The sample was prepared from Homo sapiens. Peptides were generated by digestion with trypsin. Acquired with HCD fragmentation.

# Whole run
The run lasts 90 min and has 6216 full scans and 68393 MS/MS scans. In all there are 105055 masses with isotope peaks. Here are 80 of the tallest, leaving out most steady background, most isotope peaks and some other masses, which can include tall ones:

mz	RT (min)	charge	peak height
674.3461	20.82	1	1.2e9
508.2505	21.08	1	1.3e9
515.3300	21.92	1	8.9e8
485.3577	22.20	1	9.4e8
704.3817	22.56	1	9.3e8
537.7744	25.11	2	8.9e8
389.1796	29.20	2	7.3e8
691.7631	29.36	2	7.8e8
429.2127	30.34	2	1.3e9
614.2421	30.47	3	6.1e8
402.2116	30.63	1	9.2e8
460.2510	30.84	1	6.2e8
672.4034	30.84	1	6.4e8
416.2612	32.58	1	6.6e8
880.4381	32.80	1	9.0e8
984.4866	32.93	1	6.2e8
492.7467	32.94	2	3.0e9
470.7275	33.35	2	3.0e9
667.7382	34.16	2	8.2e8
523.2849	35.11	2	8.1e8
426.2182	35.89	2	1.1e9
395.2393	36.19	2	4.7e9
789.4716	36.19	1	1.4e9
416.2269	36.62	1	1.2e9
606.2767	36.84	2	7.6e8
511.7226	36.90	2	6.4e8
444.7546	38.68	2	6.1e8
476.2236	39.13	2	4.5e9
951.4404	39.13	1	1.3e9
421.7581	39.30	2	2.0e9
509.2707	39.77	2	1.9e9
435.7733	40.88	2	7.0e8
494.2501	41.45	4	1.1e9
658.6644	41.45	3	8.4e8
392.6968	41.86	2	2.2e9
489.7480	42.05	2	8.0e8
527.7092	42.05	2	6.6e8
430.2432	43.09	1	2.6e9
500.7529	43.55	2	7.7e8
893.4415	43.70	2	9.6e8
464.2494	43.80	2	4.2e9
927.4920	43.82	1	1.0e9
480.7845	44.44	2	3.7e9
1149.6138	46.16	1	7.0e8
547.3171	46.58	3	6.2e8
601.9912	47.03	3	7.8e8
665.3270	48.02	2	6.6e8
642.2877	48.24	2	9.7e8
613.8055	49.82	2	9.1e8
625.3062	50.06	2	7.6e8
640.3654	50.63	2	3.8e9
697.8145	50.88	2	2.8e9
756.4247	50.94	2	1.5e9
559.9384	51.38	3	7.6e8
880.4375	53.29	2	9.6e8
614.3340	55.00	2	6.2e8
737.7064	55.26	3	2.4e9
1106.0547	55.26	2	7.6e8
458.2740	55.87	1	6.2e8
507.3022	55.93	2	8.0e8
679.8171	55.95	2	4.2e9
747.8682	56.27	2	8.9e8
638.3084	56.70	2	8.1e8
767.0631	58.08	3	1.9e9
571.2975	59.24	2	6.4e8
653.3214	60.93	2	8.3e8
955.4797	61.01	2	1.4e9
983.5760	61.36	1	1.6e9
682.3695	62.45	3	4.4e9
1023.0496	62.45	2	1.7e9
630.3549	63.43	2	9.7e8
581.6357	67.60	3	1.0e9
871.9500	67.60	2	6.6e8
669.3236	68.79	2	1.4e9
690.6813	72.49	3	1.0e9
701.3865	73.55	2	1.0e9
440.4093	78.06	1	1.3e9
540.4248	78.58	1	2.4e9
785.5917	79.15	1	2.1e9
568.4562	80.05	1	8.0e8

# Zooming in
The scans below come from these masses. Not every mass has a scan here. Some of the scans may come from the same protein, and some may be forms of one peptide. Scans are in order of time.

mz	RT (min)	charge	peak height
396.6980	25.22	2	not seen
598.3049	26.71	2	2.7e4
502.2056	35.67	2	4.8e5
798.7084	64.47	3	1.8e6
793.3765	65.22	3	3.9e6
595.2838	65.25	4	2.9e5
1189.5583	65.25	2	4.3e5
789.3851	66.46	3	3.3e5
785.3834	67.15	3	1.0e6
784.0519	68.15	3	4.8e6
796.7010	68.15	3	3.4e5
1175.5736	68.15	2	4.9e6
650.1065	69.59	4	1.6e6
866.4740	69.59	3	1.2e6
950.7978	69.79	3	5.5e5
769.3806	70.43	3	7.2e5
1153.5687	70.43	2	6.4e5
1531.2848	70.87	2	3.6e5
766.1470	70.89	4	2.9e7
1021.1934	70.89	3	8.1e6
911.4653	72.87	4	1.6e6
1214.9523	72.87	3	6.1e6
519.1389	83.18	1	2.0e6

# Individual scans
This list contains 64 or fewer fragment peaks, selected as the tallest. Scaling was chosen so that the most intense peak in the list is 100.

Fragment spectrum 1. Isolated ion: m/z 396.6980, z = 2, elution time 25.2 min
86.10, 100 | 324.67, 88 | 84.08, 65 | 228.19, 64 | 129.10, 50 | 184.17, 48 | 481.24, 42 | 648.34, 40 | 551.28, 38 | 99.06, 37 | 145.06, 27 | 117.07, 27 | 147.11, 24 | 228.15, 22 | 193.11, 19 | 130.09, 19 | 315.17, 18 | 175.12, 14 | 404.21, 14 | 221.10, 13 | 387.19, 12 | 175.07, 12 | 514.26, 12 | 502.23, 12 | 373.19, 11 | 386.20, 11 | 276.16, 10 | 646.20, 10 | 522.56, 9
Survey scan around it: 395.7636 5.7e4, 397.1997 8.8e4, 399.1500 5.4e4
Suggested sequence: GSPFQEK
Confidence: firm, 99%
Interpreted peaks:
86.10, 100 ? | 324.67, 88 y5++ | 84.08, 65 imm K-NH3 | 228.19, 64 ? | 129.10, 50 y1-H2O+ | 184.17, 48 ? | 481.24, 42 ? | 648.34, 40 y5+ | 551.28, 38 y4+ | 99.06, 37 ? | 145.06, 27 b2+ | 117.07, 27 a2+ | 147.11, 24 y1+ | 228.15, 22 ? | 193.11, 19 ? | 130.09, 19 y1-NH3+ | 315.17, 18 ? | 175.12, 14 ? | 404.21, 14 y3+ | 221.10, 13 ? | 387.19, 12 y3-NH3+ | 175.07, 12 ? | 514.26, 12 ? | 502.23, 12 ? | 373.19, 11 int. PFQ | 386.20, 11 y3-H2O+ | 276.16, 10 y2+ | 646.20, 10 ? | 522.56, 9 ?

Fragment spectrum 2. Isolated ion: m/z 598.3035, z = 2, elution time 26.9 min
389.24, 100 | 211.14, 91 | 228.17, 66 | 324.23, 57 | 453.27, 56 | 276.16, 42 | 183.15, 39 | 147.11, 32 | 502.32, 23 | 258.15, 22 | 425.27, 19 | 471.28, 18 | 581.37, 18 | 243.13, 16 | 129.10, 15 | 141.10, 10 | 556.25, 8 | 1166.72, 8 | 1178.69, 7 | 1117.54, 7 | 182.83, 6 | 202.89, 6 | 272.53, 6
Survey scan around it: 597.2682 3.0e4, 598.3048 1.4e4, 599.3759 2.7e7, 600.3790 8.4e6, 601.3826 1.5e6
Suggested sequence: none found

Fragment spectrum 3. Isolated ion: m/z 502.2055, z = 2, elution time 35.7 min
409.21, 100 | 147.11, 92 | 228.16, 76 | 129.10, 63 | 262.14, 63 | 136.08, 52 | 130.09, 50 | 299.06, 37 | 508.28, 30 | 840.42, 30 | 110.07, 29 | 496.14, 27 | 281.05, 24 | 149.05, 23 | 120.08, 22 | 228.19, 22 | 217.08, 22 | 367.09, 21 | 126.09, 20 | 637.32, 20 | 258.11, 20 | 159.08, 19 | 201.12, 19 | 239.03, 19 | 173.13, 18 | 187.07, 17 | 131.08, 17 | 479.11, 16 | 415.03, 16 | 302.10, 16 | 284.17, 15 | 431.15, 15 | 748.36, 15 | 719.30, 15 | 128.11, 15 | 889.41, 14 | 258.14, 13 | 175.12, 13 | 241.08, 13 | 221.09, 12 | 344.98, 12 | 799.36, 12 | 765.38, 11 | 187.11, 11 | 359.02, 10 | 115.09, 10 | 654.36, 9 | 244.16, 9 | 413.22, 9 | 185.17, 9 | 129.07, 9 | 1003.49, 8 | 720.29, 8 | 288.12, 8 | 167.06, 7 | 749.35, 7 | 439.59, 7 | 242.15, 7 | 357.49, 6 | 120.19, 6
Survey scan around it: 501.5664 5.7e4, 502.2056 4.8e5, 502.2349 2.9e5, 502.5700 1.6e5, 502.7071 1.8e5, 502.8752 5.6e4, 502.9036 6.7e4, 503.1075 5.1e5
Suggested sequence: SC[Trioxidation]QEVFDK
Confidence: good, 90%
Interpreted peaks:
409.21, 100 y3+ | 147.11, 92 y1+ | 228.16, 76 ? | 129.10, 63 y1-H2O+ | 262.14, 63 y2+ | 136.08, 52 ? | 130.09, 50 y1-NH3+ | 299.06, 37 ? | 508.28, 30 y4+ | 840.42, 30 ? | 110.07, 29 ? | 496.14, 27 b4+ | 281.05, 24 ? | 149.05, 23 ? | 120.08, 22 imm F | 228.19, 22 ? | 217.08, 22 ? | 367.09, 21 b3+ | 126.09, 20 ? | 637.32, 20 y5+ | 258.11, 20 ? | 159.08, 19 ? | 201.12, 19 ? | 239.03, 19 b2+ | 173.13, 18 ? | 187.07, 17 ? | 131.08, 17 ? | 479.11, 16 b4-NH3+ | 415.03, 16 ? | 302.10, 16 ? | 284.17, 15 ? | 431.15, 15 ? | 748.36, 15 y6-NH3+ | 719.30, 15 ? | 128.11, 15 ? | 889.41, 14 ? | 258.14, 13 ? | 175.12, 13 ? | 241.08, 13 ? | 221.09, 12 ? | 344.98, 12 ? | 799.36, 12 ? | 765.38, 11 y6+ | 187.11, 11 ? | 359.02, 10 ? | 115.09, 10 ? | 654.36, 9 ? | 244.16, 9 ? | 413.22, 9 ? | 185.17, 9 ? | 129.07, 9 ? | 1003.49, 8 ? | 720.29, 8 ? | 288.12, 8 ? | 167.06, 7 ? | 749.35, 7 ? | 439.59, 7 ? | 242.15, 7 ? | 357.49, 6 ? | 120.19, 6 ?

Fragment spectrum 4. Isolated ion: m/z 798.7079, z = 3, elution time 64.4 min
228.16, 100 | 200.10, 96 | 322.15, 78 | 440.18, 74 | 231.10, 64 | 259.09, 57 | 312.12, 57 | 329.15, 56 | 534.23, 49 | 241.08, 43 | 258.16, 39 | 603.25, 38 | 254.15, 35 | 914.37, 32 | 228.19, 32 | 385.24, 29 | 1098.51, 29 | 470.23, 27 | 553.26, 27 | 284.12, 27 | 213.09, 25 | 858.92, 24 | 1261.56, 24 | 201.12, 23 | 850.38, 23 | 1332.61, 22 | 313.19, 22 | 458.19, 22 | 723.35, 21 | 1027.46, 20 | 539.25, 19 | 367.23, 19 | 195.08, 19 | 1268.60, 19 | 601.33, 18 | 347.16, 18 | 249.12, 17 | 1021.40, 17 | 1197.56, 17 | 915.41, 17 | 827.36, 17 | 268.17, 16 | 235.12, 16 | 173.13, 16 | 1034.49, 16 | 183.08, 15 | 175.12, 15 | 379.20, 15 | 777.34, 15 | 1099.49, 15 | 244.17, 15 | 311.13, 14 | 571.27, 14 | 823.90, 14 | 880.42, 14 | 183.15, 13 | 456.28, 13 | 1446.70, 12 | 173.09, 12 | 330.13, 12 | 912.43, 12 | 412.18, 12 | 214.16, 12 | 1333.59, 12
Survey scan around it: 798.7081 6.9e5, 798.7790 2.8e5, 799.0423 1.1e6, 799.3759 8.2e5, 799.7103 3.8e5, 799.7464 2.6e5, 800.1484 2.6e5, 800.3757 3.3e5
Suggested sequence: EEAQLATVLAYALSSH[Oxidation]C[Carbamidomethyl]PDM[Oxidation]R
Confidence: speculative, 35%
Interpreted peaks:
228.16, 100 ? | 200.10, 96 ? | 322.15, 78 y2+ | 440.18, 74 b4-H2O+ | 231.10, 64 a2+ | 259.09, 57 b2+ | 312.12, 57 b3-H2O+ | 329.15, 56 int. EAQ | 534.23, 49 y4+ | 241.08, 43 b2-H2O+ | 258.16, 39 y2-CH4SO+ | 603.25, 38 y10++ | 254.15, 35 ? | 914.37, 32 ? | 228.19, 32 ? | 385.24, 29 int. LATV | 1098.51, 29 ? | 470.23, 27 y4-CH4SO+ | 553.26, 27 b5-H2O+ | 284.12, 27 ? | 213.09, 25 ? | 858.92, 24 ? | 1261.56, 24 ? | 201.12, 23 ? | 850.38, 23 ? | 1332.61, 22 ? | 313.19, 22 int. AQL | 458.19, 22 b4+ | 723.35, 21 ? | 1027.46, 20 ? | 539.25, 19 ? | 367.23, 19 ? | 195.08, 19 ? | 1268.60, 19 ? | 601.33, 18 ? | 347.16, 18 ? | 249.12, 17 ? | 1021.40, 17 ? | 1197.56, 17 precursor++ | 915.41, 17 ? | 827.36, 17 ? | 268.17, 16 ? | 235.12, 16 ? | 173.13, 16 ? | 1034.49, 16 ? | 183.08, 15 ? | 175.12, 15 y1+ | 379.20, 15 ? | 777.34, 15 ? | 1099.49, 15 ? | 244.17, 15 ? | 311.13, 14 int. EAQ-H2O | 571.27, 14 b5+ | 823.90, 14 ? | 880.42, 14 ? | 183.15, 13 ? | 456.28, 13 ? | 1446.70, 12 ? | 173.09, 12 ? | 330.13, 12 b3+ | 912.43, 12 y16++ | 412.18, 12 ? | 214.16, 12 ? | 1333.59, 12 ?

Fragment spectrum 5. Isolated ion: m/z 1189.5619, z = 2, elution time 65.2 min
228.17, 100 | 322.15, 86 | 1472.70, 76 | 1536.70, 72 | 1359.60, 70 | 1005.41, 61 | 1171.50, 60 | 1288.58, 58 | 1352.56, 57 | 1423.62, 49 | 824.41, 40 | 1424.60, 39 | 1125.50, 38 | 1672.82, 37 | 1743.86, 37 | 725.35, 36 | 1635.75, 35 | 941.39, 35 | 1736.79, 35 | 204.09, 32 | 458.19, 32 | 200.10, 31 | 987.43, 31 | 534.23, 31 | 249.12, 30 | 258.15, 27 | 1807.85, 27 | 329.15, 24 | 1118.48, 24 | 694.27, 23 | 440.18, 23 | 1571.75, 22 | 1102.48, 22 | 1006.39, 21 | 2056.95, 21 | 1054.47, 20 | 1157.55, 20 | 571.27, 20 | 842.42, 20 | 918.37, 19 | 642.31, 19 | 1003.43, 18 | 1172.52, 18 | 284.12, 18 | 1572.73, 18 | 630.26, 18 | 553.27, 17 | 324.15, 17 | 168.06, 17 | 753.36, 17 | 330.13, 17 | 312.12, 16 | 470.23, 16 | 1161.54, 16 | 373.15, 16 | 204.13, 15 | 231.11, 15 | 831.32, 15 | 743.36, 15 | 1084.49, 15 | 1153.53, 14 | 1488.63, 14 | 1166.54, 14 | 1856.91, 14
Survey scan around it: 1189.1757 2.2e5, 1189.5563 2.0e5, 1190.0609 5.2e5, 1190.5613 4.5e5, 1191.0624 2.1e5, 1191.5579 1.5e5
Suggested sequence: EEAQLATVLAYALSSHC[Carbamidomethyl]PDM[Oxidation]R
Confidence: firm, 99%
Interpreted peaks:
228.17, 100 ? | 322.15, 86 y2+ | 1472.70, 76 y13-CH4SO+ | 1536.70, 72 y13+ | 1359.60, 70 y12-CH4SO+ | 1005.41, 61 y8+ | 1171.50, 60 y10-H2O+ | 1288.58, 58 ? | 1352.56, 57 y11+ | 1423.62, 49 y12+ | 824.41, 40 b8-H2O+ | 1424.60, 39 ? | 1125.50, 38 ? | 1672.82, 37 y15-CH4SO+ | 1743.86, 37 ? | 725.35, 36 b7-H2O+ | 1635.75, 35 y14+ | 941.39, 35 y8-CH4SO+ | 1736.79, 35 y15+ | 204.09, 32 ? | 458.19, 32 b4+ | 200.10, 31 int. AQ | 987.43, 31 ? | 534.23, 31 y4+ | 249.12, 30 ? | 258.15, 27 y2-CH4SO+ | 1807.85, 27 y16+ | 329.15, 24 int. EAQ | 1118.48, 24 y9+ | 694.27, 23 y5+ | 440.18, 23 b4-H2O+ | 1571.75, 22 y14-CH4SO+ | 1102.48, 22 b20++ | 1006.39, 21 ? | 2056.95, 21 b19+ | 1054.47, 20 y9-CH4SO+ | 1157.55, 20 precursor-CH4SO++ | 571.27, 20 b5+ | 842.42, 20 b8+ | 918.37, 19 y7+ | 642.31, 19 b6+ | 1003.43, 18 ? | 1172.52, 18 ? | 284.12, 18 ? | 1572.73, 18 ? | 630.26, 18 y5-CH4SO+ | 553.27, 17 b5-H2O+ | 324.15, 17 ? | 168.06, 17 ? | 753.36, 17 ? | 330.13, 17 b3+ | 312.12, 16 b3-H2O+ | 470.23, 16 y4-CH4SO+ | 1161.54, 16 ? | 373.15, 16 ? | 204.13, 15 ? | 231.11, 15 ? | 831.32, 15 y6+ | 743.36, 15 b7+ | 1084.49, 15 ? | 1153.53, 14 ? | 1488.63, 14 ? | 1166.54, 14 ? | 1856.91, 14 ?

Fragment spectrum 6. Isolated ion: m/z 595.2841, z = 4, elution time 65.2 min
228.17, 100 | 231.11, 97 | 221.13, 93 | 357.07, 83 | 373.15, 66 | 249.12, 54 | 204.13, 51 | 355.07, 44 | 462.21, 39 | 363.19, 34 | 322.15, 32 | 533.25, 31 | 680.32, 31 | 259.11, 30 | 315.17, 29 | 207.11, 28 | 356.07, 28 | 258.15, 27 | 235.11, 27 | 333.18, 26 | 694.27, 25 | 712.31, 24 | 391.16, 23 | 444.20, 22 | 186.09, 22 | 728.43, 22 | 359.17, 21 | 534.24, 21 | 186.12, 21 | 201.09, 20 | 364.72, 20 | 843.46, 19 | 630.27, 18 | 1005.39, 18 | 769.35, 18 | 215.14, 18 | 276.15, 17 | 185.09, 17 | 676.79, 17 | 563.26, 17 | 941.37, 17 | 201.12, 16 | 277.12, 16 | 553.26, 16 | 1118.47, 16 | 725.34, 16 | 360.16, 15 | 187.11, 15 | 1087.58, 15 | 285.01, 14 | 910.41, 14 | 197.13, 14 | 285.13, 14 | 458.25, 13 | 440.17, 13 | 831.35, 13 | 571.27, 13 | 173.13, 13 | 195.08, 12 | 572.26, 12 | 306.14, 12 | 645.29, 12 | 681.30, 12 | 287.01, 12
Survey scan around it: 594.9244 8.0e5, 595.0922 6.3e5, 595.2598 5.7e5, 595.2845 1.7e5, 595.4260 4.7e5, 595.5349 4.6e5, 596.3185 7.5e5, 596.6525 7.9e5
Same neutral mass as scan 5, at another charge and at about the same time. Recurring here: that scan's b5+, y2+, y4+, y5+, y8+ and y9+.
Suggested sequence: EEAQLATVLAYALSSHC[Carbamidomethyl]PDM[Oxidation]R
Confidence: good, 90%
Interpreted peaks:
228.17, 100 ? | 231.11, 97 ? | 221.13, 93 ? | 357.07, 83 ? | 373.15, 66 ? | 249.12, 54 ? | 204.13, 51 ? | 355.07, 44 ? | 462.21, 39 ? | 363.19, 34 ? | 322.15, 32 y2+ | 533.25, 31 ? | 680.32, 31 ? | 259.11, 30 y4-NH3++ | 315.17, 29 ? | 207.11, 28 ? | 356.07, 28 ? | 258.15, 27 ? | 235.11, 27 ? | 333.18, 26 ? | 694.27, 25 y5+ | 712.31, 24 y12++ | 391.16, 23 ? | 444.20, 22 ? | 186.09, 22 ? | 728.43, 22 ? | 359.17, 21 ? | 534.24, 21 y4+ | 186.12, 21 ? | 201.09, 20 ? | 364.72, 20 ? | 843.46, 19 ? | 630.27, 18 y5-CH4SO+ | 1005.39, 18 y8+ | 769.35, 18 ? | 215.14, 18 ? | 276.15, 17 ? | 185.09, 17 ? | 676.79, 17 y11++ | 563.26, 17 ? | 941.37, 17 ? | 201.12, 16 ? | 277.12, 16 ? | 553.26, 16 b5-H2O+ | 1118.47, 16 y9+ | 725.34, 16 b7-H2O+ | 360.16, 15 ? | 187.11, 15 ? | 1087.58, 15 ? | 285.01, 14 ? | 910.41, 14 ? | 197.13, 14 ? | 285.13, 14 ? | 458.25, 13 ? | 440.17, 13 b4-H2O+ | 831.35, 13 ? | 571.27, 13 b5+ | 173.13, 13 ? | 195.08, 12 ? | 572.26, 12 ? | 306.14, 12 ? | 645.29, 12 ? | 681.30, 12 ? | 287.01, 12 ?

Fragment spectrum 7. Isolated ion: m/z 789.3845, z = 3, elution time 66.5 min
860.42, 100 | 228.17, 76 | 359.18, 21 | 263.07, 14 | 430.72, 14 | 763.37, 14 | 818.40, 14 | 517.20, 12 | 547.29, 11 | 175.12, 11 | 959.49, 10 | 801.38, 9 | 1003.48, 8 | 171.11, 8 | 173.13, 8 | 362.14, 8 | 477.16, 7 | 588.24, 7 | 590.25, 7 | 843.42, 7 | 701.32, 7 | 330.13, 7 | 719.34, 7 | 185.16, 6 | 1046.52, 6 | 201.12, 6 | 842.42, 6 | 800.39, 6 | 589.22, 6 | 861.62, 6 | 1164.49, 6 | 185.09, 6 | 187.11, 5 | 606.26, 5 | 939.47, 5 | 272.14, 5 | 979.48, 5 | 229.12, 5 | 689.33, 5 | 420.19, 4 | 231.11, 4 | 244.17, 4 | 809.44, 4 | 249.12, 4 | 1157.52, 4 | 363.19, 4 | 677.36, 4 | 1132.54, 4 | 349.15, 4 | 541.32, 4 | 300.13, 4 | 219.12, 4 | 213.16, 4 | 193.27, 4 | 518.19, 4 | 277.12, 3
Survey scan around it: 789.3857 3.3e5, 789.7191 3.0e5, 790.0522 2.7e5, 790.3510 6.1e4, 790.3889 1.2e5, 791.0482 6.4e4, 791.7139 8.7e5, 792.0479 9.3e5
Suggested sequence: EGANYALVIDVDM[Oxidation]VPSEGLW[Oxidation]R
Confidence: tentative, 40%
Interpreted peaks:
860.42, 100 y7+ | 228.17, 76 ? | 359.18, 21 y2-H2O+ | 263.07, 14 int. DM[Oxidation] | 430.72, 14 y7++ | 763.37, 14 y6+ | 818.40, 14 b8+ | 517.20, 12 b5-H2O+ | 547.29, 11 y4+ | 175.12, 11 y1+ | 959.49, 10 y8+ | 801.38, 9 b8-NH3+ | 1003.48, 8 ? | 171.11, 8 int. GL | 173.13, 8 ? | 362.14, 8 int. VDM[Oxidation] | 477.16, 7 int. DVDM[Oxidation] | 588.24, 7 b6-H2O+ | 590.25, 7 ? | 843.42, 7 ? | 701.32, 7 b7-H2O+ | 330.13, 7 int. DVD | 719.34, 7 b7+ | 185.16, 6 int. LV-CO | 1046.52, 6 b10+ | 201.12, 6 int. ID-CO | 842.42, 6 y7-H2O+ | 800.39, 6 b8-H2O+ | 589.22, 6 b6-NH3+ | 861.62, 6 ? | 1164.49, 6 ? | 185.09, 6 int. PS | 187.11, 5 ? | 606.26, 5 b6+ | 939.47, 5 ? | 272.14, 5 ? | 979.48, 5 ? | 229.12, 5 int. ID | 689.33, 5 ? | 420.19, 4 int. ANYA | 231.11, 4 ? | 244.17, 4 ? | 809.44, 4 ? | 249.12, 4 ? | 1157.52, 4 ? | 363.19, 4 ? | 677.36, 4 ? | 1132.54, 4 ? | 349.15, 4 int. ANY | 541.32, 4 ? | 300.13, 4 ? | 219.12, 4 ? | 213.16, 4 int. LV | 193.27, 4 ? | 518.19, 4 ? | 277.12, 3 ?

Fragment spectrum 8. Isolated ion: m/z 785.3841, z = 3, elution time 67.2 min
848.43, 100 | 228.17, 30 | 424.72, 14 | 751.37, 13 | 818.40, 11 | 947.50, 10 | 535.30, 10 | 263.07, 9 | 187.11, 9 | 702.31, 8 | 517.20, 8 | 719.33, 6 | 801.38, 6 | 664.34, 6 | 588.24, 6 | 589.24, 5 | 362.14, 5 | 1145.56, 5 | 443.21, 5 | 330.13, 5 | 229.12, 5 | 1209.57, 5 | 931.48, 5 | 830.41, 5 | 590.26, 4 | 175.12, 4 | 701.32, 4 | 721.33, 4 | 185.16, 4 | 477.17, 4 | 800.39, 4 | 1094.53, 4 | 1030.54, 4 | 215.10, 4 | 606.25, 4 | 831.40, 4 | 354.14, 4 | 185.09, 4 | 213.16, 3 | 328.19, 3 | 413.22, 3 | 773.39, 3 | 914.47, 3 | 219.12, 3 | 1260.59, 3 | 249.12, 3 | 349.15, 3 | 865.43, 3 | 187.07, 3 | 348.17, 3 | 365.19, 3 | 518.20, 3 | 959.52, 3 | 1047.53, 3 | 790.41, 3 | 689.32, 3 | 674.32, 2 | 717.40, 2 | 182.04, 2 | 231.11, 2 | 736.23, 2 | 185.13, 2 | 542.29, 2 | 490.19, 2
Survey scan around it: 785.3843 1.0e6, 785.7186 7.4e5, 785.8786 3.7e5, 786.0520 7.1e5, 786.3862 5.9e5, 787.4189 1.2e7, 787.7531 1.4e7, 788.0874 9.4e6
Suggested sequence: EGANYALVIDVDM[Oxidation]VPSEGLW[Trp->Kynurenin]R
Confidence: good, 90%
Interpreted peaks:
848.43, 100 y7+ | 228.17, 30 ? | 424.72, 14 y7++ | 751.37, 13 y6+ | 818.40, 11 b8+ | 947.50, 10 y8+ | 535.30, 10 y4+ | 263.07, 9 int. DM[Oxidation] | 187.11, 9 int. DV-CO | 702.31, 8 b7-NH3+ | 517.20, 8 b5-H2O+ | 719.33, 6 b7+ | 801.38, 6 b8-NH3+ | 664.34, 6 y5+ | 588.24, 6 b6-H2O+ | 589.24, 5 b6-NH3+ | 362.14, 5 int. VDM[Oxidation] | 1145.56, 5 b11+ | 443.21, 5 int. IDVD | 330.13, 5 int. DVD | 229.12, 5 int. ID | 1209.57, 5 y10+ | 931.48, 5 b9+ | 830.41, 5 y7-H2O+ | 590.26, 4 ? | 175.12, 4 y1+ | 701.32, 4 b7-H2O+ | 721.33, 4 ? | 185.16, 4 int. LV-CO | 477.17, 4 int. DVDM[Oxidation] | 800.39, 4 b8-H2O+ | 1094.53, 4 y9+ | 1030.54, 4 ? | 215.10, 4 int. DV | 606.25, 4 b6+ | 831.40, 4 y7-NH3+ | 354.14, 4 b4-H2O+ | 185.09, 4 int. PS | 213.16, 3 int. LV | 328.19, 3 int. VID | 413.22, 3 ? | 773.39, 3 ? | 914.47, 3 b9-NH3+ | 219.12, 3 ? | 1260.59, 3 b12+ | 249.12, 3 ? | 349.15, 3 int. ANY | 865.43, 3 ? | 187.07, 3 b2+ | 348.17, 3 y2-NH3+ | 365.19, 3 y2+ | 518.20, 3 b5-NH3+ | 959.52, 3 ? | 1047.53, 3 ? | 790.41, 3 a8+ | 689.32, 3 ? | 674.32, 2 int. PSEGLW[Trp->Kynurenin] | 717.40, 2 ? | 182.04, 2 ? | 231.11, 2 ? | 736.23, 2 ? | 185.13, 2 int. AL | 542.29, 2 ? | 490.19, 2 ?

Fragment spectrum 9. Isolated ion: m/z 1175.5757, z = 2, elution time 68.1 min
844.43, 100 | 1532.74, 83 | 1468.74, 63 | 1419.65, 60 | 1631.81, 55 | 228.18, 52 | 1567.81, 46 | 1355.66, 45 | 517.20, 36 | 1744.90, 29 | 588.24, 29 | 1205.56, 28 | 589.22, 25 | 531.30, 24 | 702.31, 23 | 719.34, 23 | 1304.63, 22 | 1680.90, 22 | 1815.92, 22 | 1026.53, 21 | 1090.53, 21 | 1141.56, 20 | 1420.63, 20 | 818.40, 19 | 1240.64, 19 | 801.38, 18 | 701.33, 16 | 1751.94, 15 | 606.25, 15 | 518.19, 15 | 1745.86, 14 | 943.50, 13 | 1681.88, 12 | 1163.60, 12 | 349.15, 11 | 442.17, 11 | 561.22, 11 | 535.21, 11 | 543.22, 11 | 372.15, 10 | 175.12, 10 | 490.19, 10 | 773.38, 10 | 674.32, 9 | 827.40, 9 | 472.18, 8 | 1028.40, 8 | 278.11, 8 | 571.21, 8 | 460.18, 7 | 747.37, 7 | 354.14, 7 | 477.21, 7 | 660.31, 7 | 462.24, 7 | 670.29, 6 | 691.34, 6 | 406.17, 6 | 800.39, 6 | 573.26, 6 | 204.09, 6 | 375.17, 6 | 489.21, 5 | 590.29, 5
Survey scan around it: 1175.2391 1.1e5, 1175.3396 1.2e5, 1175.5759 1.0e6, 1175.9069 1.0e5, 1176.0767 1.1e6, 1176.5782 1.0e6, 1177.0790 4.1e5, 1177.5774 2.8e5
Relative to scan 8, this peptide measures about 3.99 Da lighter. Recurring here: that scan's b6+, b7+, b8+ and y1+. Shifted by that mass: scan 8's y4+ to 531.30, y6+ to 747.37, y7+ to 844.43, y8+ to 943.50, y9+ to 1090.53.
Suggested sequence: EGANYALVIDVDM[Oxidation]VPSEGLWR
Confidence: firm, 99%
Interpreted peaks:
844.43, 100 y7+ | 1532.74, 83 y13+ | 1468.74, 63 y13-CH4SO+ | 1419.65, 60 y12+ | 1631.81, 55 y14+ | 228.18, 52 ? | 1567.81, 46 y14-CH4SO+ | 1355.66, 45 y12-CH4SO+ | 517.20, 36 b5-H2O+ | 1744.90, 29 y15+ | 588.24, 29 b6-H2O+ | 1205.56, 28 y10+ | 589.22, 25 b6-NH3+ | 531.30, 24 y4+ | 702.31, 23 b7-NH3+ | 719.34, 23 b7+ | 1304.63, 22 y11+ | 1680.90, 22 y15-CH4SO+ | 1815.92, 22 y16+ | 1026.53, 21 y9-CH4SO+ | 1090.53, 21 y9+ | 1141.56, 20 y10-CH4SO+ | 1420.63, 20 ? | 818.40, 19 b8+ | 1240.64, 19 ? | 801.38, 18 b8-NH3+ | 701.33, 16 b7-H2O+ | 1751.94, 15 y16-CH4SO+ | 606.25, 15 b6+ | 518.19, 15 b5-NH3+ | 1745.86, 14 ? | 943.50, 13 y8+ | 1681.88, 12 ? | 1163.60, 12 ? | 349.15, 11 int. ANY | 442.17, 11 ? | 561.22, 11 ? | 535.21, 11 b5+ | 543.22, 11 ? | 372.15, 10 b4+ | 175.12, 10 y1+ | 490.19, 10 ? | 773.38, 10 ? | 674.32, 9 ? | 827.40, 9 y7-NH3+ | 472.18, 8 ? | 1028.40, 8 ? | 278.11, 8 int. NY | 571.21, 8 ? | 460.18, 7 ? | 747.37, 7 y6+ | 354.14, 7 b4-H2O+ | 477.21, 7 ? | 660.31, 7 ? | 462.24, 7 int. NYAL | 670.29, 6 ? | 691.34, 6 a7+ | 406.17, 6 int. GANY | 800.39, 6 b8-H2O+ | 573.26, 6 ? | 204.09, 6 ? | 375.17, 6 ? | 489.21, 5 ? | 590.29, 5 ?

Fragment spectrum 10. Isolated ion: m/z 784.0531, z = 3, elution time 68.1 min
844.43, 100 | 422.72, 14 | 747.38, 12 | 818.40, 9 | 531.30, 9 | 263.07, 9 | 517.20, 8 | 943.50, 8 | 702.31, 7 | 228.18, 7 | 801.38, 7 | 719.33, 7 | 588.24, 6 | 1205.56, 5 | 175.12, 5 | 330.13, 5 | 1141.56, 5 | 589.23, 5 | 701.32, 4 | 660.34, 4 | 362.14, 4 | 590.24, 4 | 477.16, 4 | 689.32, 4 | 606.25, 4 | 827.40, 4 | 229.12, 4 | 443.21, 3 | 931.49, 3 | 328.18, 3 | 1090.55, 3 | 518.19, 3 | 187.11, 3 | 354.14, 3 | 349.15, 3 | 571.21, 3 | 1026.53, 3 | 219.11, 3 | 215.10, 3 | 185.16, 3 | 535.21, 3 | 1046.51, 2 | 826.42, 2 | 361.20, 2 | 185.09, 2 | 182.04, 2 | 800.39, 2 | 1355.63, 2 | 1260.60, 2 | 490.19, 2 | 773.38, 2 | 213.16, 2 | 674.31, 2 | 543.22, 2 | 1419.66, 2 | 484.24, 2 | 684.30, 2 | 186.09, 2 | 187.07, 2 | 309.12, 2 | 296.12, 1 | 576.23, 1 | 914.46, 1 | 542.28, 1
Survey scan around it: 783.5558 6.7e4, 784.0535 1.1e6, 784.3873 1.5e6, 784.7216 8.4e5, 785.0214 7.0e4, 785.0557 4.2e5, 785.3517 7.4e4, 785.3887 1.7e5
Same neutral mass as scan 9, at another charge and at about the same time. Shared peaks include scan 9's b8+, y1+, y4+, y6+, y7+, y8+, y10+ and y12+.
Suggested sequence: EGANYALVIDVDM[Oxidation]VPSEGLWR
Confidence: firm, 99%
Interpreted peaks:
844.43, 100 y7+ | 422.72, 14 y7++ | 747.38, 12 y6+ | 818.40, 9 b8+ | 531.30, 9 y4+ | 263.07, 9 int. DM[Oxidation] | 517.20, 8 b5-H2O+ | 943.50, 8 y8+ | 702.31, 7 b7-NH3+ | 228.18, 7 ? | 801.38, 7 b8-NH3+ | 719.33, 7 b7+ | 588.24, 6 b6-H2O+ | 1205.56, 5 y10+ | 175.12, 5 y1+ | 330.13, 5 int. DVD | 1141.56, 5 y10-CH4SO+ | 589.23, 5 b6-NH3+ | 701.32, 4 b7-H2O+ | 660.34, 4 y5+ | 362.14, 4 int. VDM[Oxidation] | 590.24, 4 ? | 477.16, 4 ? | 689.32, 4 ? | 606.25, 4 b6+ | 827.40, 4 y7-NH3+ | 229.12, 4 int. ID | 443.21, 3 int. IDVD | 931.49, 3 b9+ | 328.18, 3 int. VID | 1090.55, 3 ? | 518.19, 3 ? | 187.11, 3 int. DV-CO | 354.14, 3 b4-H2O+ | 349.15, 3 int. ANY | 571.21, 3 ? | 1026.53, 3 y9-CH4SO+ | 219.11, 3 ? | 215.10, 3 int. DV | 185.16, 3 int. LV-CO | 535.21, 3 b5+ | 1046.51, 2 b10+ | 826.42, 2 y7-H2O+ | 361.20, 2 y2+ | 185.09, 2 int. PS | 182.04, 2 ? | 800.39, 2 b8-H2O+ | 1355.63, 2 ? | 1260.60, 2 b12+ | 490.19, 2 ? | 773.38, 2 ? | 213.16, 2 int. LV | 674.31, 2 ? | 543.22, 2 ? | 1419.66, 2 y12+ | 484.24, 2 int. PSEGL | 684.30, 2 ? | 186.09, 2 int. AN | 187.07, 2 b2+ | 309.12, 2 ? | 296.12, 1 ? | 576.23, 1 ? | 914.46, 1 b9-NH3+ | 542.28, 1 ?

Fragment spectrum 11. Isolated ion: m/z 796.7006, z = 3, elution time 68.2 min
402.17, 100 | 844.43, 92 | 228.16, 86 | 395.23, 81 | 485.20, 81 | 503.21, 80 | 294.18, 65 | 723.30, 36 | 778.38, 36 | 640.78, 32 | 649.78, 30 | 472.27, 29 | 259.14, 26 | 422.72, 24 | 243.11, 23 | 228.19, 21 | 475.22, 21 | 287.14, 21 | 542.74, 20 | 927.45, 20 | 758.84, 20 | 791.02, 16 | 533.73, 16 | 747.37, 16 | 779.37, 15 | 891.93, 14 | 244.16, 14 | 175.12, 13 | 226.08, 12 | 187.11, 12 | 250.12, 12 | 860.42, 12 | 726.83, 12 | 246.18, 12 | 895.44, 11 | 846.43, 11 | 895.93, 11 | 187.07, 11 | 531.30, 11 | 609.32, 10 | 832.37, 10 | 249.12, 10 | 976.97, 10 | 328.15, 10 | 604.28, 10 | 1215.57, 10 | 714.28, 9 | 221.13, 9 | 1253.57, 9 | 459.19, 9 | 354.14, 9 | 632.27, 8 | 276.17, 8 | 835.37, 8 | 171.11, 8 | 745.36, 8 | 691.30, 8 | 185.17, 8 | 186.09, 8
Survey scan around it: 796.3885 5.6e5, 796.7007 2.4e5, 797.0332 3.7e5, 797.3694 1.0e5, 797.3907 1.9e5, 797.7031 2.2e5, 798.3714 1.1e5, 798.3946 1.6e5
Suggested sequence: EGANYALVIDVDM[Oxidation]VPSEGLWR and a calcium ion in place of two protons (+37.947 Da), position not fixed by the fragments
Confidence: tentative, 40%
Interpreted peaks:
402.17, 100 ? | 844.43, 92 y7+ | 228.16, 86 ? | 395.23, 81 ? | 485.20, 81 ? | 503.21, 80 ? | 294.18, 65 ? | 723.30, 36 ? | 778.38, 36 ? | 640.78, 32 ? | 649.78, 30 ? | 472.27, 29 ? | 259.14, 26 ? | 422.72, 24 y7++ | 243.11, 23 ? | 228.19, 21 ? | 475.22, 21 ? | 287.14, 21 ? | 542.74, 20 ? | 927.45, 20 y16++ | 758.84, 20 ? | 791.02, 16 precursor-NH3+++ | 533.73, 16 ? | 747.37, 16 y6+ | 779.37, 15 ? | 891.93, 14 y15++ | 244.16, 14 ? | 175.12, 13 y1+ | 226.08, 12 ? | 187.11, 12 ? | 250.12, 12 ? | 860.42, 12 ? | 726.83, 12 ? | 246.18, 12 ? | 895.44, 11 y16-CH4SO++ | 846.43, 11 ? | 895.93, 11 ? | 187.07, 11 b2+ | 531.30, 11 y4+ | 609.32, 10 ? | 832.37, 10 ? | 249.12, 10 ? | 976.97, 10 ? | 328.15, 10 ? | 604.28, 10 ? | 1215.57, 10 ? | 714.28, 9 ? | 221.13, 9 ? | 1253.57, 9 ? | 459.19, 9 ? | 354.14, 9 b4-H2O+ | 632.27, 8 ? | 276.17, 8 ? | 835.37, 8 y14++ | 171.11, 8 ? | 745.36, 8 ? | 691.30, 8 ? | 185.17, 8 ? | 186.09, 8 ?

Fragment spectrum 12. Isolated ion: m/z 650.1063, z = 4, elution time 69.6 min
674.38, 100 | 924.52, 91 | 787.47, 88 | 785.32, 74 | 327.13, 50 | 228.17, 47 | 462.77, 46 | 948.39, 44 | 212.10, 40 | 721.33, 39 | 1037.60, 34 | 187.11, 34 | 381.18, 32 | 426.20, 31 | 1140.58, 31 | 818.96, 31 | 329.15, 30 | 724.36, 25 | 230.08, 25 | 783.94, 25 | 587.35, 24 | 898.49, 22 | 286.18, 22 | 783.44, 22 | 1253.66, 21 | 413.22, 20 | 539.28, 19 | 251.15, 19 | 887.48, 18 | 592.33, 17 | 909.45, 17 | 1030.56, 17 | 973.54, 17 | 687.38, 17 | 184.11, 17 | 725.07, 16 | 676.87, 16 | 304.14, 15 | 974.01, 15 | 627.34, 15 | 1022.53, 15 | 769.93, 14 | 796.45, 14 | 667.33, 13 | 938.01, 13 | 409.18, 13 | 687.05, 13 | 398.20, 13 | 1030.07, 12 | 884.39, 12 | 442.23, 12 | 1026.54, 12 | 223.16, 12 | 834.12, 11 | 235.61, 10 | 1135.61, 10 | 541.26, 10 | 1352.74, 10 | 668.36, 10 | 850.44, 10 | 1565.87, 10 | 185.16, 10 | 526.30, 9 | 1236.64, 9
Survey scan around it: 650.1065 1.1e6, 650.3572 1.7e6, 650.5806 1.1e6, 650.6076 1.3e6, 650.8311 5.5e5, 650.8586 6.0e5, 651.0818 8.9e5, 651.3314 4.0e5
Suggested sequence: PNDVILATHASVDNLLHLSGLLER
Confidence: firm, 99%
Interpreted peaks:
674.38, 100 y6+ | 924.52, 91 y8+ | 787.47, 88 y7+ | 785.32, 74 ? | 327.13, 50 b3+ | 228.17, 47 ? | 462.77, 46 y8++ | 948.39, 44 ? | 212.10, 40 b2+ | 721.33, 39 ? | 1037.60, 34 y9+ | 187.11, 34 int. SV | 381.18, 32 ? | 426.20, 31 b4+ | 1140.58, 31 ? | 818.96, 31 y15++ | 329.15, 30 int. NDV | 724.36, 25 b14++ | 230.08, 25 int. ND | 783.94, 25 y14++ 13C | 587.35, 24 y5+ | 898.49, 22 ? | 286.18, 22 int. LAT | 783.44, 22 y14++ | 1253.66, 21 ? | 413.22, 20 ? | 539.28, 19 b5+ | 251.15, 19 int. LH | 887.48, 18 y16++ | 592.33, 17 ? | 909.45, 17 ? | 1030.56, 17 y19++ 13C | 973.54, 17 y18++ | 687.38, 17 ? | 184.11, 17 a2+ | 725.07, 16 ? | 676.87, 16 ? | 304.14, 15 ? | 974.01, 15 ? | 627.34, 15 ? | 1022.53, 15 ? | 769.93, 14 ? | 796.45, 14 ? | 667.33, 13 b13++ | 938.01, 13 y17++ | 409.18, 13 b4-NH3+ | 687.05, 13 y19+++ | 398.20, 13 a4+ | 1030.07, 12 y19++ | 884.39, 12 ? | 442.23, 12 int. NDVI | 1026.54, 12 ? | 223.16, 12 int. LH-CO | 834.12, 11 y23+++ | 235.61, 10 ? | 1135.61, 10 ? | 541.26, 10 ? | 1352.74, 10 ? | 668.36, 10 ? | 850.44, 10 ? | 1565.87, 10 y14+ | 185.16, 10 ? | 526.30, 9 ? | 1236.64, 9 ?

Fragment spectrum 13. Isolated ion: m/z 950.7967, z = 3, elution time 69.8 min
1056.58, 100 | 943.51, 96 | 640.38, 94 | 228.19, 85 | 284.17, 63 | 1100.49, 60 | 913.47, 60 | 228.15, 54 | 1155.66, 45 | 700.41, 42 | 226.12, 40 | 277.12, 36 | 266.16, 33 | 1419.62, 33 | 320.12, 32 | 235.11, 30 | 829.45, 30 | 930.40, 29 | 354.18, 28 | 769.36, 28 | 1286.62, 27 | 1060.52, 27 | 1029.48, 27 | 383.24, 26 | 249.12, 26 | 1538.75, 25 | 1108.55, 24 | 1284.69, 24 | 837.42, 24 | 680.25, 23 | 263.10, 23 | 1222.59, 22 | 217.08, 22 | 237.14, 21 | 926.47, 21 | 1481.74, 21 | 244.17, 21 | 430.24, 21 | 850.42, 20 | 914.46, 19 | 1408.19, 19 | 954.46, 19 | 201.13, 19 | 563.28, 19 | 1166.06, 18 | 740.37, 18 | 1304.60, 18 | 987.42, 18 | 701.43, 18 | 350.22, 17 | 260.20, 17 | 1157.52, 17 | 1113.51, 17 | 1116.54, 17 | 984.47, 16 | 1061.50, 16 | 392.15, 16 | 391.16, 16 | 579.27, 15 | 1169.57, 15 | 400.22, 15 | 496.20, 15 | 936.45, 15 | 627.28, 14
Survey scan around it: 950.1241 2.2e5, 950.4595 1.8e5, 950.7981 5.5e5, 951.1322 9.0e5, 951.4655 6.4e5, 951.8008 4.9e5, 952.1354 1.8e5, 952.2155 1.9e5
Suggested sequence: ISQAC[Trioxidation]ELHVAGFDFEVLNEGFLVHK
Confidence: good, 85%
Interpreted peaks:
1056.58, 100 y9+ | 943.51, 96 y8+ | 640.38, 94 ? | 228.19, 85 ? | 284.17, 63 y2+ | 1100.49, 60 b10+ | 913.47, 60 ? | 228.15, 54 ? | 1155.66, 45 y10+ | 700.41, 42 y6+ | 226.12, 40 ? | 277.12, 36 ? | 266.16, 33 ? | 1419.62, 33 b13+ | 320.12, 32 int. GFD | 235.11, 30 ? | 829.45, 30 y7+ | 930.40, 29 b8+ | 354.18, 28 ? | 769.36, 28 ? | 1286.62, 27 ? | 1060.52, 27 ? | 1029.48, 27 b9+ | 383.24, 26 y3+ | 249.12, 26 ? | 1538.75, 25 ? | 1108.55, 24 ? | 1284.69, 24 y11+ | 837.42, 24 ? | 680.25, 23 b6+ | 263.10, 23 ? | 1222.59, 22 ? | 217.08, 22 ? | 237.14, 21 ? | 926.47, 21 y8-NH3+ | 1481.74, 21 ? | 244.17, 21 ? | 430.24, 21 ? | 850.42, 20 ? | 914.46, 19 ? | 1408.19, 19 ? | 954.46, 19 b17++ | 201.13, 19 b2+ | 563.28, 19 ? | 1166.06, 18 ? | 740.37, 18 ? | 1304.60, 18 b12+ | 987.42, 18 ? | 701.43, 18 ? | 350.22, 17 int. LHV | 260.20, 17 ? | 1157.52, 17 b11+ | 1113.51, 17 ? | 1116.54, 17 ? | 984.47, 16 ? | 1061.50, 16 ? | 392.15, 16 ? | 391.16, 16 int. AGFD | 579.27, 15 b11++ | 1169.57, 15 ? | 400.22, 15 b4+ | 496.20, 15 ? | 936.45, 15 ? | 627.28, 14 ?

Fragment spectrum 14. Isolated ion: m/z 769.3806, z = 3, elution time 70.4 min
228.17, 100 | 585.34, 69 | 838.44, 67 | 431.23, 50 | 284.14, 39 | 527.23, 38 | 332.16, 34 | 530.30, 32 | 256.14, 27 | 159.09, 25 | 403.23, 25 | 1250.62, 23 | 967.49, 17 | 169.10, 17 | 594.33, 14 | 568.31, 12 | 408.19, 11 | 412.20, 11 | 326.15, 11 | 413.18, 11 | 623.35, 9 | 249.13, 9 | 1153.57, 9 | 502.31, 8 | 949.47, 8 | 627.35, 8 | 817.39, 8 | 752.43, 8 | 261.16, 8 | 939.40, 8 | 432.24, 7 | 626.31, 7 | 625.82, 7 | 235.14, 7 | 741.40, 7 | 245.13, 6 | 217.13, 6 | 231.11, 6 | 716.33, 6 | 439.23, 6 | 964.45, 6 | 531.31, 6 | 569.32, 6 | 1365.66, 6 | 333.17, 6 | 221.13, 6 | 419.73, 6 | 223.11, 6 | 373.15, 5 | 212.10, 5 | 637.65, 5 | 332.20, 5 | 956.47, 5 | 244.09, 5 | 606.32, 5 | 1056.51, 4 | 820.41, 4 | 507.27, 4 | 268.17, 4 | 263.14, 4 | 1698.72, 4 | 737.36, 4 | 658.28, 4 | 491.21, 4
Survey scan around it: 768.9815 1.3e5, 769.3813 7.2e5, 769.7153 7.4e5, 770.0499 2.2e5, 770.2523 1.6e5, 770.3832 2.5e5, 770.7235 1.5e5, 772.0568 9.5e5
Suggested sequence: PAYVVPWQDPWEPFYVAGGK
Confidence: firm, 99%
Interpreted peaks:
228.17, 100 ? | 585.34, 69 ? | 838.44, 67 y8+ | 431.23, 50 b4+ | 284.14, 39 ? | 527.23, 38 int. PWQD | 332.16, 34 b3+ | 530.30, 32 b5+ | 256.14, 27 ? | 159.09, 25 imm W | 403.23, 25 a4+ | 1250.62, 23 y11+ | 967.49, 17 y9+ | 169.10, 17 b2+ | 594.33, 14 y6+ | 568.31, 12 ? | 408.19, 11 int. PFY | 412.20, 11 int. PWQ | 326.15, 11 ? | 413.18, 11 int. PWE | 623.35, 9 ? | 249.13, 9 ? | 1153.57, 9 b10+ | 502.31, 8 ? | 949.47, 8 y9-H2O+ | 627.35, 8 b6+ | 817.39, 8 ? | 752.43, 8 ? | 261.16, 8 y3+ | 939.40, 8 ? | 432.24, 7 ? | 626.31, 7 ? | 625.82, 7 y11++ | 235.14, 7 ? | 741.40, 7 y7+ | 245.13, 6 ? | 217.13, 6 ? | 231.11, 6 ? | 716.33, 6 ? | 439.23, 6 ? | 964.45, 6 ? | 531.31, 6 ? | 569.32, 6 ? | 1365.66, 6 y12+ | 333.17, 6 ? | 221.13, 6 ? | 419.73, 6 y8++ | 223.11, 6 ? | 373.15, 5 ? | 212.10, 5 ? | 637.65, 5 ? | 332.20, 5 ? | 956.47, 5 ? | 244.09, 5 ? | 606.32, 5 ? | 1056.51, 4 b9+ | 820.41, 4 ? | 507.27, 4 ? | 268.17, 4 ? | 263.14, 4 ? | 1698.72, 4 ? | 737.36, 4 ? | 658.28, 4 ? | 491.21, 4 ?

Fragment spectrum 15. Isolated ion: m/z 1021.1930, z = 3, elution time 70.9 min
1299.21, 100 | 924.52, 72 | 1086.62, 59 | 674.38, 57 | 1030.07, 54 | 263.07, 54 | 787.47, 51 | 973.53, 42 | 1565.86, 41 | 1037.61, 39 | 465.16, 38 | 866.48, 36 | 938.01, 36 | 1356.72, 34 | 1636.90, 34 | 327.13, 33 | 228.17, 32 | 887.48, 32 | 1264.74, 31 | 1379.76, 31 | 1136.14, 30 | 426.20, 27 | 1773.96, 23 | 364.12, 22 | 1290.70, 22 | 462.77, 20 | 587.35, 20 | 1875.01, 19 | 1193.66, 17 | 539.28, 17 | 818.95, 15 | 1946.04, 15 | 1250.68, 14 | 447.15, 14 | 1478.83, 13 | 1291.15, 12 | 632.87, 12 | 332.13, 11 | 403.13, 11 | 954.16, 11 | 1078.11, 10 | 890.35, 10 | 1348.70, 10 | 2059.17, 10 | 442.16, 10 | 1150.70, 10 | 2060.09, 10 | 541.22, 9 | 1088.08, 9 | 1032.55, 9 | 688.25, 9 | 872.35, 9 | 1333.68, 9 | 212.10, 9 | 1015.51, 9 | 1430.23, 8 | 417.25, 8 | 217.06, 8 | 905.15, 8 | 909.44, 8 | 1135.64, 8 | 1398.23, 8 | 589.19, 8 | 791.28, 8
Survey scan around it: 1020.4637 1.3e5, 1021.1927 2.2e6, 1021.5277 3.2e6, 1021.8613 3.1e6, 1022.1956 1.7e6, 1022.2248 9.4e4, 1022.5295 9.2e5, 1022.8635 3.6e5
Against scan 12, this peptide measures about 464.16 Da heavier. Shared peaks include that scan's y8++, y9+, y14+, y15++, y16++, y17++, y18++ and y19++. Shifted by that mass: that scan's b3+ to 791.28 (b7+ here), b4+ to 890.35 (b8+ here).
Suggested sequence: TTM[Oxidation]DPNDVILATHASVDNLLHLSGLLER
Confidence: firm, 99%
Interpreted peaks:
1299.21, 100 y24++ | 924.52, 72 y8+ | 1086.62, 59 y20++ | 674.38, 57 y6+ | 1030.07, 54 y19++ | 263.07, 54 int. M[Oxidation]D | 787.47, 51 y7+ | 973.53, 42 y18++ | 1565.86, 41 y14+ | 1037.61, 39 y9+ | 465.16, 38 b4+ | 866.48, 36 ? | 938.01, 36 y17++ | 1356.72, 34 y25++ | 1636.90, 34 y15+ | 327.13, 33 int. DPN | 228.17, 32 ? | 887.48, 32 y16++ | 1264.74, 31 y11+ | 1379.76, 31 y12+ | 1136.14, 30 y21++ | 426.20, 27 int. PNDV | 1773.96, 23 y16+ | 364.12, 22 int. TM[Oxidation]D | 1290.70, 22 y24-NH3++ | 462.77, 20 y8++ | 587.35, 20 y5+ | 1875.01, 19 y17+ | 1193.66, 17 y22++ | 539.28, 17 int. PNDVI | 818.95, 15 y15++ | 1946.04, 15 y18+ | 1250.68, 14 y23++ | 447.15, 14 b4-H2O+ | 1478.83, 13 y13+ | 1291.15, 12 ? | 632.87, 12 y11++ | 332.13, 11 b3-H2O+ | 403.13, 11 ? | 954.16, 11 ? | 1078.11, 10 y20-NH3++ | 890.35, 10 b8+ | 1348.70, 10 ? | 2059.17, 10 ? | 442.16, 10 ? | 1150.70, 10 y10+ | 2060.09, 10 ? | 541.22, 9 ? | 1088.08, 9 ? | 1032.55, 9 ? | 688.25, 9 ? | 872.35, 9 b8-H2O+ | 1333.68, 9 ? | 212.10, 9 int. PN | 1015.51, 9 precursor-NH3+++ | 1430.23, 8 y26++ | 417.25, 8 y3+ | 217.06, 8 ? | 905.15, 8 ? | 909.44, 8 ? | 1135.64, 8 ? | 1398.23, 8 y26-CH4SO++ | 589.19, 8 ? | 791.28, 8 b7+

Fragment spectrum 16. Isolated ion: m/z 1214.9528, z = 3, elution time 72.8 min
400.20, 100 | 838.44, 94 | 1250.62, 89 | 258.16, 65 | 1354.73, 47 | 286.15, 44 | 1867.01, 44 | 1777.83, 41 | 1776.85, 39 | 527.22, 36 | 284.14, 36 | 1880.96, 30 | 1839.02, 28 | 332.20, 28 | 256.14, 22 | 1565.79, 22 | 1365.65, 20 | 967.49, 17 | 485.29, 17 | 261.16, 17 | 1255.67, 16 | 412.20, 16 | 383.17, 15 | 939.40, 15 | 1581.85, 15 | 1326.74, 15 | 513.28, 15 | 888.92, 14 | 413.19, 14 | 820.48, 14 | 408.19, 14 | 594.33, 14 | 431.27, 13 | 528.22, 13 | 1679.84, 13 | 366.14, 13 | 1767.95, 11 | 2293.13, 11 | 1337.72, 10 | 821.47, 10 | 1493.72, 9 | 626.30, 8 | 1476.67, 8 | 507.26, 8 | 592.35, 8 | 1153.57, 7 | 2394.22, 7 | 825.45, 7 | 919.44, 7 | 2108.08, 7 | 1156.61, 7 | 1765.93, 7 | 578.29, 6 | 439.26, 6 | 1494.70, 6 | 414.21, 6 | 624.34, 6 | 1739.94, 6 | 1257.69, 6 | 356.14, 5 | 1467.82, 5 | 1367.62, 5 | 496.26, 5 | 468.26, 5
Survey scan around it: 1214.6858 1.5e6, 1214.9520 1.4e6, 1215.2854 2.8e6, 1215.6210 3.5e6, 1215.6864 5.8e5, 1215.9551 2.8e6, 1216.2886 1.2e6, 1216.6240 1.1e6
Compared with scan 14, the neutral mass is about 1336.72 Da heavier. Recurring here: that scan's y3+, y6+, y8+, y9+, y11+ and y12+. Moved by the same mass: that scan's b4+ to 1767.95 (b15+ here), b5+ to 1867.01 (b16+ here).
Suggested sequence: WVNLPEESLLRPAYVVPWQDPWEPFYVAGGK
Confidence: firm, 99%
Interpreted peaks:
400.20, 100 b3+ | 838.44, 94 y8+ | 1250.62, 89 y11+ | 258.16, 65 a2+ | 1354.73, 47 ? | 286.15, 44 b2+ | 1867.01, 44 b16+ | 1777.83, 41 ? | 1776.85, 39 y15+ | 527.22, 36 int. PWQD | 284.14, 36 int. PW | 1880.96, 30 ? | 1839.02, 28 a16+ | 332.20, 28 y4+ | 256.14, 22 int. PW-CO | 1565.79, 22 y27++ | 1365.65, 20 y12+ | 967.49, 17 y9+ | 485.29, 17 a4+ | 261.16, 17 y3+ | 1255.67, 16 ? | 412.20, 16 int. PWQ | 383.17, 15 b3-NH3+ | 939.40, 15 ? | 1581.85, 15 ? | 1326.74, 15 ? | 513.28, 15 b4+ | 888.92, 14 y15++ | 413.19, 14 ? | 820.48, 14 ? | 408.19, 14 int. PFY | 594.33, 14 y6+ | 431.27, 13 y5+ | 528.22, 13 ? | 1679.84, 13 ? | 366.14, 13 ? | 1767.95, 11 b15+ | 2293.13, 11 ? | 1337.72, 10 b11+ | 821.47, 10 ? | 1493.72, 9 y13+ | 626.30, 8 ? | 1476.67, 8 y13-NH3+ | 507.26, 8 int. PFYV | 592.35, 8 ? | 1153.57, 7 y10+ | 2394.22, 7 ? | 825.45, 7 ? | 919.44, 7 ? | 2108.08, 7 ? | 1156.61, 7 ? | 1765.93, 7 ? | 578.29, 6 int. PFYVA | 439.26, 6 ? | 1494.70, 6 ? | 414.21, 6 ? | 624.34, 6 ? | 1739.94, 6 a15+ | 1257.69, 6 ? | 356.14, 5 int. PEE | 1467.82, 5 ? | 1367.62, 5 ? | 496.26, 5 b4-NH3+ | 468.26, 5 ?

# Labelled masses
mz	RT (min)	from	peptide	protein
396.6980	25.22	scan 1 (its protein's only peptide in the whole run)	GSPFQEK	CNR1 (rests on one peptide)
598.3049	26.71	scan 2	unlabelled	-
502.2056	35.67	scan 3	SC[Trioxidation]QEVFDK	B4GAT1
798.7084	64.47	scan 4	EEAQLATVLAYALSSH[Oxidation]C[Carbamidomethyl]PDM[Oxidation]R (only a guess)	B4GAT1, if the peptide is right
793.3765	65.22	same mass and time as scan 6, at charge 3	EEAQLATVLAYALSSHC[Carbamidomethyl]PDM[Oxidation]R	B4GAT1
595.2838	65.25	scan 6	EEAQLATVLAYALSSHC[Carbamidomethyl]PDM[Oxidation]R	B4GAT1
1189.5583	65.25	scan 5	EEAQLATVLAYALSSHC[Carbamidomethyl]PDM[Oxidation]R	B4GAT1
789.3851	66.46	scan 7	EGANYALVIDVDM[Oxidation]VPSEGLW[Oxidation]R (only a guess)	B4GAT1, if the peptide is right
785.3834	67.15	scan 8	EGANYALVIDVDM[Oxidation]VPSEGLW[Trp->Kynurenin]R	B4GAT1
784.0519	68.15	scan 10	EGANYALVIDVDM[Oxidation]VPSEGLWR	B4GAT1
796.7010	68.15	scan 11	EGANYALVIDVDM[Oxidation]VPSEGLWR with a calcium ion in place of two protons (+37.947 Da); the site is not settled (only a guess)	B4GAT1, if the peptide is right
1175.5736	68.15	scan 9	EGANYALVIDVDM[Oxidation]VPSEGLWR	B4GAT1
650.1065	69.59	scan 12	PNDVILATHASVDNLLHLSGLLER	B4GAT1
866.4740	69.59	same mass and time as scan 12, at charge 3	PNDVILATHASVDNLLHLSGLLER	B4GAT1
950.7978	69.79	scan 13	ISQAC[Trioxidation]ELHVAGFDFEVLNEGFLVHK	B4GAT1
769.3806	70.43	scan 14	PAYVVPWQDPWEPFYVAGGK	B4GAT1
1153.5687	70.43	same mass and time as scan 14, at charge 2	PAYVVPWQDPWEPFYVAGGK	B4GAT1
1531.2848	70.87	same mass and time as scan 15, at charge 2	TTM[Oxidation]DPNDVILATHASVDNLLHLSGLLER	B4GAT1
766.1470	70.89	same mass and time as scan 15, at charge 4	TTM[Oxidation]DPNDVILATHASVDNLLHLSGLLER	B4GAT1
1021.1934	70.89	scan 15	TTM[Oxidation]DPNDVILATHASVDNLLHLSGLLER	B4GAT1
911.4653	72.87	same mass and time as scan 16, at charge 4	WVNLPEESLLRPAYVVPWQDPWEPFYVAGGK	B4GAT1
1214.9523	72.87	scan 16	WVNLPEESLLRPAYVVPWQDPWEPFYVAGGK	B4GAT1
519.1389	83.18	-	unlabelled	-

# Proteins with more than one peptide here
- Scans 3, 5, 6, 8, 9, 10, 12, 13, 14, 15 and 16: 8 peptides of Beta-1,4-glucuronyltransferase 1 (B4GAT1, O43505). These scans cover residues 88-115, 130-150, 181-188, 218-238, 304-334 and 350-374 of its 415 residues. Scans 4, 7 and 11 may belong here too.